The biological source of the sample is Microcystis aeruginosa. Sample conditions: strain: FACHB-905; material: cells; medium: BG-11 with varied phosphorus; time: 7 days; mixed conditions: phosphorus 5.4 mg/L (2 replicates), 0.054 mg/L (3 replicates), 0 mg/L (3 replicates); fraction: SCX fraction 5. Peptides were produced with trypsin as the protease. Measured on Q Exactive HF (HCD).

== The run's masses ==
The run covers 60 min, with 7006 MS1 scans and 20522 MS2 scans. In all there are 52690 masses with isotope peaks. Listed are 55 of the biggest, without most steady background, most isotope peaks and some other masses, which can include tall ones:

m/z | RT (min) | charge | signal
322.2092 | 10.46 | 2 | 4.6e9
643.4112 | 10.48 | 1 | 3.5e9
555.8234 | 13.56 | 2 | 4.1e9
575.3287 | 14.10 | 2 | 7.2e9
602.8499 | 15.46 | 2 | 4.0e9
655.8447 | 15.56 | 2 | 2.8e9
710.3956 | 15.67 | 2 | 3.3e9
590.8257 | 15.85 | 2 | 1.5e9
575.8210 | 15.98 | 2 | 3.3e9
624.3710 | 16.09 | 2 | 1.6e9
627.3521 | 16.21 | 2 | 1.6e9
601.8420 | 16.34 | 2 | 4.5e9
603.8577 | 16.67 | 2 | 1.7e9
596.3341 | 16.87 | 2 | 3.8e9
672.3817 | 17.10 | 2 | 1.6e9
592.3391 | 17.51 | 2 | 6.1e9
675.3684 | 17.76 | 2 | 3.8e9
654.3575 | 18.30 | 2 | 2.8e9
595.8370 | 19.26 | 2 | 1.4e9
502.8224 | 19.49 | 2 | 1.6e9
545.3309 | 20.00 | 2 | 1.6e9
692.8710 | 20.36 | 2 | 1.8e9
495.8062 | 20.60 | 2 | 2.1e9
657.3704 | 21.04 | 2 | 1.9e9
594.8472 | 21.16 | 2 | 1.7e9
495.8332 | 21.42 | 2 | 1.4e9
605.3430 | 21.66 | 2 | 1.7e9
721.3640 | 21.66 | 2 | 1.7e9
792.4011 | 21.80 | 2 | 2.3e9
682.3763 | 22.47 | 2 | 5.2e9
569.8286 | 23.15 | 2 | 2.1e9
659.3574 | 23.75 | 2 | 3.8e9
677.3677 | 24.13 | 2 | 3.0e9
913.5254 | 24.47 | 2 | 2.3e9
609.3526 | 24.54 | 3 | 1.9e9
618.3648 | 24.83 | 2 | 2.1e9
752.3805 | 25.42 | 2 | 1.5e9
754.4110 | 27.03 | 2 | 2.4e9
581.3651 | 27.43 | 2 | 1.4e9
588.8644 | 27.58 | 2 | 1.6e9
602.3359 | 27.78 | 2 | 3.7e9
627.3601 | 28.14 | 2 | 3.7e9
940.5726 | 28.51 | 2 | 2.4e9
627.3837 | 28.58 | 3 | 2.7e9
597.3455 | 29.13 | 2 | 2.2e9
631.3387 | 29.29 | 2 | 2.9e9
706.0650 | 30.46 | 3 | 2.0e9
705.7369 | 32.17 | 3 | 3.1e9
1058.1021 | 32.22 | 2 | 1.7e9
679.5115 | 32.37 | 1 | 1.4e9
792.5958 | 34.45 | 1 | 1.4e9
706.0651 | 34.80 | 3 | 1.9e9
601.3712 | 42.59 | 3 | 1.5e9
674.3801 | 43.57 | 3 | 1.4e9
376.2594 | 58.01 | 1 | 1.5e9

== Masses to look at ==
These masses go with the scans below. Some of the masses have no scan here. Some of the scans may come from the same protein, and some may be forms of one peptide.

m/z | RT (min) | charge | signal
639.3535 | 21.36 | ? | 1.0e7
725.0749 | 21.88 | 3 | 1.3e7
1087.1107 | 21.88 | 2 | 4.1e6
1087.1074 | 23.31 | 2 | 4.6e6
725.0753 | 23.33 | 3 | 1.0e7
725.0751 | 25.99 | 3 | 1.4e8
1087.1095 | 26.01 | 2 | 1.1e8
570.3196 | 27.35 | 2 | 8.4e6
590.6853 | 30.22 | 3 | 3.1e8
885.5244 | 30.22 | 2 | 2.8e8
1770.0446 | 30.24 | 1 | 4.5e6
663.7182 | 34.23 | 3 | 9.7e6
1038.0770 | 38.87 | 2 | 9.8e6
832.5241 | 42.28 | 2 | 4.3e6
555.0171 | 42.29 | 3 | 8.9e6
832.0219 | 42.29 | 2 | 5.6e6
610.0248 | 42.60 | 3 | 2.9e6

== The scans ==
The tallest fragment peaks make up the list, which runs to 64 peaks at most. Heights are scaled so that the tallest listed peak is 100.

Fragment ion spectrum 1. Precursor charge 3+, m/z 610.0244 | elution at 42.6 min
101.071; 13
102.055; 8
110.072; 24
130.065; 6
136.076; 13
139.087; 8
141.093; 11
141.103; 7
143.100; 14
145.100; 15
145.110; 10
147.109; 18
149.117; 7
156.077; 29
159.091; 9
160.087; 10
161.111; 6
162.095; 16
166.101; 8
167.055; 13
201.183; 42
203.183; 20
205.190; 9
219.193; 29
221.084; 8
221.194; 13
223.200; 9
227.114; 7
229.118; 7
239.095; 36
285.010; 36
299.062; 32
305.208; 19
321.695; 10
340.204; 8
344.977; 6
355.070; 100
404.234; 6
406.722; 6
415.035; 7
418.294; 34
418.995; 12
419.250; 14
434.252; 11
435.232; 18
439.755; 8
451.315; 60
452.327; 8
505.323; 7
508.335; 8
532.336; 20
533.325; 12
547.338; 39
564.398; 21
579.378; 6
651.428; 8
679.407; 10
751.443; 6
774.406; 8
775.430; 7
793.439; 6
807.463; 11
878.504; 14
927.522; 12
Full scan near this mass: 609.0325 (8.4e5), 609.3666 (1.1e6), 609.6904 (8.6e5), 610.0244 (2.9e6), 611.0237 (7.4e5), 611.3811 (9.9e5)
Fragment assignments:
101.071	Q immonium
102.055	E immonium
305.208	intact tag
419.250	b1+
451.315	y1+
532.336	b2+
564.398	y2+
651.428	y3+
679.407	b3+
807.463	b4+
878.504	b5+
Ranking:
  (+304.21)-NLFQAVEASLK(+304.21) (good)

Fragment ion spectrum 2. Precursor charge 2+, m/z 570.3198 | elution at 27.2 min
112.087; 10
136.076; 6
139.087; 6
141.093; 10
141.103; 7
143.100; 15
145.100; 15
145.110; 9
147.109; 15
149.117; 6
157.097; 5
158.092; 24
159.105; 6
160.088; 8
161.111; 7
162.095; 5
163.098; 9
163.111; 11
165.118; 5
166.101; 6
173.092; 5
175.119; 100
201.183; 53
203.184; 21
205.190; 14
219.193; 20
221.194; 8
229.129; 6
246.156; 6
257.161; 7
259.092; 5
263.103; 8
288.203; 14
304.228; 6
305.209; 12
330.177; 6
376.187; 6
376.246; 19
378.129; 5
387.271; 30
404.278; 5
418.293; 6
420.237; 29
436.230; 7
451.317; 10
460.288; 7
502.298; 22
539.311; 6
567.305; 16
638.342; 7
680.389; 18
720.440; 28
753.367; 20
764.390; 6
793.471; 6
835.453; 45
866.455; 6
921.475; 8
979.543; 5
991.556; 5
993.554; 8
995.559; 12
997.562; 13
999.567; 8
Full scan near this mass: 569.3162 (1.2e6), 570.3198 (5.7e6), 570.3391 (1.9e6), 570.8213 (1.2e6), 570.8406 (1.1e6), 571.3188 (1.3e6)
Fragment assignments:
112.087	R-NH3 immonium
158.092	y1-NH3+
175.119	y1+
257.161	y2-NH3+
305.209	intact tag
376.246	b1+
378.129	internal FDD
387.271	y3+
502.298	y4+
638.342	b3+
753.367	b4+
764.390	y6+
866.455	b5+
Ranking:
  (+304.21)-AFDDLVR (firm)

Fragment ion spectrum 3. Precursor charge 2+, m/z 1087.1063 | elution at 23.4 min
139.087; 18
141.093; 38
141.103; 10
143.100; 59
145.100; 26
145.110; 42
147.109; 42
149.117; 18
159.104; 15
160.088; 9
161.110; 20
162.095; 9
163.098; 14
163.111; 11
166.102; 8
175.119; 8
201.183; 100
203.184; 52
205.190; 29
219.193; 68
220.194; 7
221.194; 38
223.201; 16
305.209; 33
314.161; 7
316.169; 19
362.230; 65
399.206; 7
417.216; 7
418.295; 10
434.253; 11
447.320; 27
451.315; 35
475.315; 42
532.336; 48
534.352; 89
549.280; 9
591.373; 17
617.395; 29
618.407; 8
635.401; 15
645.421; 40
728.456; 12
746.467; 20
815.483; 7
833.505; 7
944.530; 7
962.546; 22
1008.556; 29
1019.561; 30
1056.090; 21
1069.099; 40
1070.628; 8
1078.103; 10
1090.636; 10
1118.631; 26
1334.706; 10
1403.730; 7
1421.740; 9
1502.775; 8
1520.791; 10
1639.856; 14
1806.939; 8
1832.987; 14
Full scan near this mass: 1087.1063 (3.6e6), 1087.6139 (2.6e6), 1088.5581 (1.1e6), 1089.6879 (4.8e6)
Fragment assignments:
305.209	intact tag
362.230	b1+
447.320	a2+
451.315	y1+
475.315	b2+
532.336	b3+
534.352	y2-H2O+
635.401	y3-H2O+
645.421	b4+
728.456	b5-H2O+
746.467	b5+
815.483	b6-H2O+
833.505	b6+
944.530	b7-H2O+
962.546	b7+
1019.561	b8+
1078.103	precursor-H2O++
1090.636	a9+
1118.631	b9+
1334.706	b11+
1403.730	b12-H2O+
1421.740	b12+
1502.775	b13-H2O+
1520.791	b13+
Ranking:
  (+304.21)-GLGLTSEGVSESVTTK(+304.21) (firm)

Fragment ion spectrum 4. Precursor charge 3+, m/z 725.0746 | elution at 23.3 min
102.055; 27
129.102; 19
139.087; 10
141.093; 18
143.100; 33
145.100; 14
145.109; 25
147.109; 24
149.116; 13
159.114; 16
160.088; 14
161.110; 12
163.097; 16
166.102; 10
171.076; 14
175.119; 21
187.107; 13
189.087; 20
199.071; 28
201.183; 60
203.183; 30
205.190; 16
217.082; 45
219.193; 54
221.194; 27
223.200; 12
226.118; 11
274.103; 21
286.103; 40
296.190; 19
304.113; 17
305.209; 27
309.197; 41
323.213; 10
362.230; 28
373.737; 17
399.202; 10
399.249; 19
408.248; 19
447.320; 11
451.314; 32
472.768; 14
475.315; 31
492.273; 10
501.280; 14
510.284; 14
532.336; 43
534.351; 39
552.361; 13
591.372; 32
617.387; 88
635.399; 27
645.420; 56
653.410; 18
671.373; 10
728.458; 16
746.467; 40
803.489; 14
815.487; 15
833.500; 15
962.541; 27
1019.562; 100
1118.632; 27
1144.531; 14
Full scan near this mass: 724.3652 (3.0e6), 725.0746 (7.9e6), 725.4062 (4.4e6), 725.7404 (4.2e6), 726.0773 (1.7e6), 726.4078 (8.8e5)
The same neutral mass as scan 3, at another charge and at about the same time. Recurring here: that scan's b3+, b4+, b5+, b6+, b7+, b8+, b9+ and y1+.
Fragment assignments:
102.055	E immonium
274.103	internal SEG
286.103	internal SES-H2O
304.113	internal SES
305.209	intact tag
362.230	b1+
447.320	a2+
451.314	y1+
475.315	b2+
532.336	b3+
534.351	y2-H2O+
552.361	y2+
635.399	y3-H2O+
645.420	b4+
653.410	y3+
728.458	b5-H2O+
746.467	b5+
815.487	b6-H2O+
833.500	b6+
962.541	b7+
1019.562	b8+
1118.632	b9+
Ranking:
  (+304.21)-GLGLTSEGVSESVTTK(+304.21) (firm)

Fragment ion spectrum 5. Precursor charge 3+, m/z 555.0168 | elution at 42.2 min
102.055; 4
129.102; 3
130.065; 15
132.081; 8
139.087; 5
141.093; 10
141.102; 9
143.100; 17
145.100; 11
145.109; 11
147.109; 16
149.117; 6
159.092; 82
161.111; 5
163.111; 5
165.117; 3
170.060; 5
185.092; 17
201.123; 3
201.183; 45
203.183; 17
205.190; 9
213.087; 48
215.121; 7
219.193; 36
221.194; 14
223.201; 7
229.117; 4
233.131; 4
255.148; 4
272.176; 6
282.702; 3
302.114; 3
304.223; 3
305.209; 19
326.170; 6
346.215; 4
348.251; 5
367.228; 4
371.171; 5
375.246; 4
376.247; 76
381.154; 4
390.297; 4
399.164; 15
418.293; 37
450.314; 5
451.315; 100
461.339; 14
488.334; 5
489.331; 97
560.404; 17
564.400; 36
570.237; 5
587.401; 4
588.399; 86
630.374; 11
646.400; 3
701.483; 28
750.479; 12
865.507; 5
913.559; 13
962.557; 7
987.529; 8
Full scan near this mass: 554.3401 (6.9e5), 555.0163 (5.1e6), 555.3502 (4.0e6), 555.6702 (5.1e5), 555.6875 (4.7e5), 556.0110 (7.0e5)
Fragment assignments:
159.092	W immonium
185.092	internal PD-CO
213.087	internal PD
282.702	y2++
302.114	internal DW
305.209	intact tag
326.170	internal LPD
348.251	a1+
367.228	y3-NH3++
376.247	b1+
399.164	internal PDW
451.315	y1+
461.339	a2+
489.331	b2+
560.404	a3+
564.400	y2+
588.399	b3+
701.483	b4+
750.479	y3+
865.507	y4+
913.559	b6+
962.557	y5+
Ranking:
  (+304.21)-ALVLPDWLK(+304.21) (firm)

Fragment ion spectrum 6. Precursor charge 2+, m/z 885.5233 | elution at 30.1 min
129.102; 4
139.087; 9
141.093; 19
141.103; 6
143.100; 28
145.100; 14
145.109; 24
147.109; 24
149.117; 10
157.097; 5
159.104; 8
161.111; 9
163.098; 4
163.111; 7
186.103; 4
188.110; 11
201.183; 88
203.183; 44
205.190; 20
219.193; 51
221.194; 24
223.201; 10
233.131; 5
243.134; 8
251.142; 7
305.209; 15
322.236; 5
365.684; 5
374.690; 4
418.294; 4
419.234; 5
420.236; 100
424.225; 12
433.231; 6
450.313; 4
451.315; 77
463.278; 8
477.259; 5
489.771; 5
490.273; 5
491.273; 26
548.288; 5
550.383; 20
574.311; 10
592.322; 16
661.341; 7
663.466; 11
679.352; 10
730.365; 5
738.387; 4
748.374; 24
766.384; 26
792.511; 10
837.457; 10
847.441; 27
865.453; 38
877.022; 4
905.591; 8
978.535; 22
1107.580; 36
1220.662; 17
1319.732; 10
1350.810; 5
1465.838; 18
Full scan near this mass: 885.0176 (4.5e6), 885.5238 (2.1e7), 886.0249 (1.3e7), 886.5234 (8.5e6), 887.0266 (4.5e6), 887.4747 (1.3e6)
Fragment assignments:
243.134	internal IE
305.209	intact tag
420.236	b1+
451.315	y1+
463.278	a2+
491.273	b2+
550.383	y2+
574.311	b3-H2O+
592.322	b3+
661.341	b4-H2O+
663.466	y3+
679.352	b4+
738.387	a5+
748.374	b5-H2O+
766.384	b5+
792.511	y4+
837.457	a6+
847.441	b6-H2O+
865.453	b6+
905.591	y5+
978.535	b7+
1107.580	b8+
1220.662	b9+
1319.732	b10+
1350.810	y10+
Ranking:
  (+304.21)-DATSSVIELVK(+304.21) (firm)

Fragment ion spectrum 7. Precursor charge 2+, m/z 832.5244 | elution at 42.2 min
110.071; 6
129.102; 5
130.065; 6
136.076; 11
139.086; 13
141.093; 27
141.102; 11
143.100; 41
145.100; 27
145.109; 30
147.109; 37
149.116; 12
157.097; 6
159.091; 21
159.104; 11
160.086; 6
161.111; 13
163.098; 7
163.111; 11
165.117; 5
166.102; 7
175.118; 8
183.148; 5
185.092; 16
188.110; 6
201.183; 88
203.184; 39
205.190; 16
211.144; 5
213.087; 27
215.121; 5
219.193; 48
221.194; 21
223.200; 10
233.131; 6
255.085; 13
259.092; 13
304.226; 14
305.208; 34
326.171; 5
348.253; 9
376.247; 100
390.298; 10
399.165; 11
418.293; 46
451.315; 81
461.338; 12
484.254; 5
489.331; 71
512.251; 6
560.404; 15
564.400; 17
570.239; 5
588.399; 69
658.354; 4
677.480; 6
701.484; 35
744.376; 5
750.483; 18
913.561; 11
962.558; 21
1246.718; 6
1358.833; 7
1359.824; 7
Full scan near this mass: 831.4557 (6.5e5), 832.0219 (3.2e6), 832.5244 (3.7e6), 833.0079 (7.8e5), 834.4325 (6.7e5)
Fragment assignments:
159.091	W immonium
326.171	internal LPD
348.253	a1+
376.247	b1+
399.165	internal PDW
451.315	y1+
461.338	a2+
489.331	b2+
512.251	internal LPDW
560.404	a3+
564.400	y2+
588.399	b3+
701.484	b4+
750.483	y3+
913.561	b6+
962.558	y5+
Ranking:
  (+304.21)-ALVLPDWLK(+304.21) picked at isotope +1 (firm)

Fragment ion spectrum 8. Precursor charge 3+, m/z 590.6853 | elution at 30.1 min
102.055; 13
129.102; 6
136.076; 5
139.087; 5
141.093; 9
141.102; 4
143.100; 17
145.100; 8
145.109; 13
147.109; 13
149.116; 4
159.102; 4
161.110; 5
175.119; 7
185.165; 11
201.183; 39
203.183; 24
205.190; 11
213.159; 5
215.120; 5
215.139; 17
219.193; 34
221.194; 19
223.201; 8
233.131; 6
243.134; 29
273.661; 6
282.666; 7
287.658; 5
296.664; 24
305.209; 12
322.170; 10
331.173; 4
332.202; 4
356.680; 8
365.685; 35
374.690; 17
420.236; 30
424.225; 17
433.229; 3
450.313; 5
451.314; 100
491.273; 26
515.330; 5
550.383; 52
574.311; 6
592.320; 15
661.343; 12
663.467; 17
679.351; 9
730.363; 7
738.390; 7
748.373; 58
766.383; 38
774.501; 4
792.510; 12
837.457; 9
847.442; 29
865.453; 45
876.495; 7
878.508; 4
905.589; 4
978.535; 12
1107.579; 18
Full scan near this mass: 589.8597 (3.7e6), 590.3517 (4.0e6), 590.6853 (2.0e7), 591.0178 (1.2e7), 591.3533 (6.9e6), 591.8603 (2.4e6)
Same neutral mass as scan 6, in a different charge state and at about the same time. Recurring here: scan 6's b6+, b7+, b8+, y1+, y2+, y3+, y4+ and y5+.
Fragment assignments:
102.055	E immonium
185.165	internal VI-CO
213.159	internal VI
215.139	internal IE-CO
243.134	internal IE
305.209	intact tag
420.236	b1+
451.314	y1+
491.273	b2+
550.383	y2+
574.311	b3-H2O+
592.320	b3+
661.343	b4-H2O+
663.467	y3+
679.351	b4+
738.390	a5+
748.373	b5-H2O+
766.383	b5+
774.501	y4-H2O+
792.510	y4+
837.457	a6+
847.442	b6-H2O+
865.453	b6+
905.589	y5+
978.535	b7+
1107.579	b8+
Ranking:
  (+304.21)-DATSSVIELVK(+304.21) (firm)

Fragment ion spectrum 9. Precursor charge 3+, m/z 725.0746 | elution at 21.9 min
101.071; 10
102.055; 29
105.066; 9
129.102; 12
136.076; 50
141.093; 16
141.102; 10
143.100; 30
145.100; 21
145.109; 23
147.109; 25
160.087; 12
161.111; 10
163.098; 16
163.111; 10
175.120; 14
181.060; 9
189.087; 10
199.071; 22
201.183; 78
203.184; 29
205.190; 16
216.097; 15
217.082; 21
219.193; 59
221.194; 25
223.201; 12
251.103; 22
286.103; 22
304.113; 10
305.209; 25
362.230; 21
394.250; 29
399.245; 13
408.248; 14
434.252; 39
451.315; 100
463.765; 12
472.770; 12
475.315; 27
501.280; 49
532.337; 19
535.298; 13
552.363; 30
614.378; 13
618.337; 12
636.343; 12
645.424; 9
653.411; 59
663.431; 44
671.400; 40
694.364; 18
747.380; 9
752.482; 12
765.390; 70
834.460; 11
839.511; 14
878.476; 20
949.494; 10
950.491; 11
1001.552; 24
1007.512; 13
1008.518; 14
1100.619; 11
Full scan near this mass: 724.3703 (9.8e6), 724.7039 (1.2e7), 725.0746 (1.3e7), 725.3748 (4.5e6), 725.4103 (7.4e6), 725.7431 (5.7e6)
The same precursor as scan 4. Recurring here: scan 4's b1+, b2+, b3+, b4+, y1+, y2+ and y3+.
Fragment assignments:
102.055	E immonium
286.103	internal SES-H2O
304.113	internal SES
305.209	intact tag
362.230	b1+
451.315	y1+
475.315	b2+
532.337	b3+
552.363	y2+
645.424	b4+
653.411	y3+
752.482	y4+
839.511	y5+
1001.552	b8-H2O+
1100.619	b9-H2O+
Ranking:
  (+304.21)-GLGLTSEGVSESVTTK(+304.21) (firm)

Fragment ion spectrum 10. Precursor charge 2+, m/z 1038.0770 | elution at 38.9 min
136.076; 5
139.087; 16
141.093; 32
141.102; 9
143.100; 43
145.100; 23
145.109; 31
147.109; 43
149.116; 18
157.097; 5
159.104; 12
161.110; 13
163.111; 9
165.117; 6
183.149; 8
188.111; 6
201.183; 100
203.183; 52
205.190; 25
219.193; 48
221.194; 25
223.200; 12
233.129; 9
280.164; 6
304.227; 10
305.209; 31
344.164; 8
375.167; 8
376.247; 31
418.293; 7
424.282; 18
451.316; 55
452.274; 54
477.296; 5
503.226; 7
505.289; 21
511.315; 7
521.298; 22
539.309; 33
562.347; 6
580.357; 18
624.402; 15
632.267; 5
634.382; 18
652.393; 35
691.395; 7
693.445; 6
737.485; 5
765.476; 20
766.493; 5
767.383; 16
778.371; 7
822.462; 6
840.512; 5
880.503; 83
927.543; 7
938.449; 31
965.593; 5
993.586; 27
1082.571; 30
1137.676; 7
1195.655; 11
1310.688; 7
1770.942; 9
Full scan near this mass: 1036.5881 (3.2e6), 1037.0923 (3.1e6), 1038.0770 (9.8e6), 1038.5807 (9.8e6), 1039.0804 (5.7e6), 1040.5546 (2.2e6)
Fragment assignments:
136.076	Y immonium
305.209	intact tag
375.167	internal PYN
424.282	a1+
451.316	y1+
452.274	b1+
503.226	internal PYNQ
511.315	a2+
521.298	b2-H2O+
539.309	b2+
562.347	y2-H2O+
580.357	y2+
624.402	a3+
632.267	internal PYNQE
634.382	b3-H2O+
652.393	b3+
691.395	y3-NH3+
737.485	a4+
765.476	b4+
822.462	y4+
880.503	b5+
965.593	a6+
993.586	b6+
1082.571	y6+
1195.655	y7+
1310.688	y8+
Ranking:
  (+304.21)-FSLIDLPYNQEK(+304.21) (firm)

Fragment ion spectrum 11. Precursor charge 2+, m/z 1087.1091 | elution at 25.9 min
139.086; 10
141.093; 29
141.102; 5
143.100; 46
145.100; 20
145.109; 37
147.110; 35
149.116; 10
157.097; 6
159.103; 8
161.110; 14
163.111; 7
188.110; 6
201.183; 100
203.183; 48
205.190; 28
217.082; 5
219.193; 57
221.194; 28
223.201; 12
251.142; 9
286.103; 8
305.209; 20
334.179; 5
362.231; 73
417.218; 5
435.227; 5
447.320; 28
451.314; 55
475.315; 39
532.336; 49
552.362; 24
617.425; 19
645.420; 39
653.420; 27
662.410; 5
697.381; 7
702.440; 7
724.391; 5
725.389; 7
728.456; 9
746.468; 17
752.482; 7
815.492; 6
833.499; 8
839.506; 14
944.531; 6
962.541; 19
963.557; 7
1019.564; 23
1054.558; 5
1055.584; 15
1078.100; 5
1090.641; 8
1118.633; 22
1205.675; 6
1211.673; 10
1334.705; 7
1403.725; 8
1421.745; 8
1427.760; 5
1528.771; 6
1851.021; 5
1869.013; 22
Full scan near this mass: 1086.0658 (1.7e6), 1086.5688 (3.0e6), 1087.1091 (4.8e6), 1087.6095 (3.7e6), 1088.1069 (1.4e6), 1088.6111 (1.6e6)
The same neutral mass as scan 4, at another charge, but 3 min later. Shared peaks include that scan's b4+, b5+, b6+, b7+, b8+, b9+, y1+ and y2+.
Fragment assignments:
157.097	internal GV
217.082	internal SE
305.209	intact tag
362.231	b1+
447.320	a2+
451.314	y1+
475.315	b2+
532.336	b3+
552.362	y2+
617.425	a4+
645.420	b4+
728.456	b5-H2O+
746.468	b5+
752.482	y4+
815.492	b6-H2O+
833.499	b6+
839.506	y5+
944.531	b7-H2O+
962.541	b7+
1019.564	b8+
1055.584	y7+
1078.100	precursor-H2O++
1090.641	a9+
1118.633	b9+
1205.675	b10+
1211.673	y9+
1334.705	b11+
1403.725	b12-H2O+
1421.745	b12+
1427.760	y11+
Ranking:
  (+304.21)-GLGLTSEGVSESVTTK(+304.21) (firm)

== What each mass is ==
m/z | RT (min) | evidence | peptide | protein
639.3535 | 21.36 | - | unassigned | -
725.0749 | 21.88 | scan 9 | (+304.21)-GLGLTSEGVSESVTTK(+304.21) | UspA domain-containing protein (B3DFA2)
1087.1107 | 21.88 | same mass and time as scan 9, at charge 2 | (+304.21)-GLGLTSEGVSESVTTK(+304.21) | UspA domain-containing protein (B3DFA2)
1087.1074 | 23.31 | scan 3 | (+304.21)-GLGLTSEGVSESVTTK(+304.21) | UspA domain-containing protein (B3DFA2)
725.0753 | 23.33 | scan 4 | (+304.21)-GLGLTSEGVSESVTTK(+304.21) | UspA domain-containing protein (B3DFA2)
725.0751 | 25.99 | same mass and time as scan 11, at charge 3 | (+304.21)-GLGLTSEGVSESVTTK(+304.21) | UspA domain-containing protein (B3DFA2)
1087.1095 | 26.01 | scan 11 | (+304.21)-GLGLTSEGVSESVTTK(+304.21) | UspA domain-containing protein (B3DFA2)
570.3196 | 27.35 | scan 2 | (+304.21)-AFDDLVR | Putative aldo/keto reductase (B0JFK6)
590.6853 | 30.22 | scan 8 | (+304.21)-DATSSVIELVK(+304.21) | UspA domain-containing protein (B3DFA2)
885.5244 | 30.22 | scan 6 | (+304.21)-DATSSVIELVK(+304.21) | UspA domain-containing protein (B3DFA2)
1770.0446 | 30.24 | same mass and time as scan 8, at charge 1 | (+304.21)-DATSSVIELVK(+304.21) | UspA domain-containing protein (B3DFA2)
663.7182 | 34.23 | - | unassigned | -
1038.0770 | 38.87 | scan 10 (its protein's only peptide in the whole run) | (+304.21)-FSLIDLPYNQEK(+304.21) | pdxA (rests on one peptide)
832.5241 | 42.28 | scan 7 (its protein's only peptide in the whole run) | (+304.21)-ALVLPDWLK(+304.21) picked at isotope +1 | Bifunctional (P)ppGpp hydrolase and synthase (A0A1C9J6J9) (rests on one peptide)
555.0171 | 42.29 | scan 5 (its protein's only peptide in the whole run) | (+304.21)-ALVLPDWLK(+304.21) | Bifunctional (P)ppGpp hydrolase and synthase (A0A1C9J6J9) (rests on one peptide)
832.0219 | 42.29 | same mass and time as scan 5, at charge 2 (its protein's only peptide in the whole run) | (+304.21)-ALVLPDWLK(+304.21) | Bifunctional (P)ppGpp hydrolase and synthase (A0A1C9J6J9) (rests on one peptide)
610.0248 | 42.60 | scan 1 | (+304.21)-NLFQAVEASLK(+304.21) | Putative aldo/keto reductase (B0JFK6)

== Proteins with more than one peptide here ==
- Scans 1 and 2: 2 peptides of Putative aldo/keto reductase (MAE_00710, B0JFK6). These scans cover residues 101-111 and 138-144 of its 341 residues.
- Scans 3, 4, 6, 8, 9 and 11: 2 peptides of UspA domain-containing protein (MAE_43685, B3DFA2). These scans cover residues 17-27 and 108-123 of its 136 residues.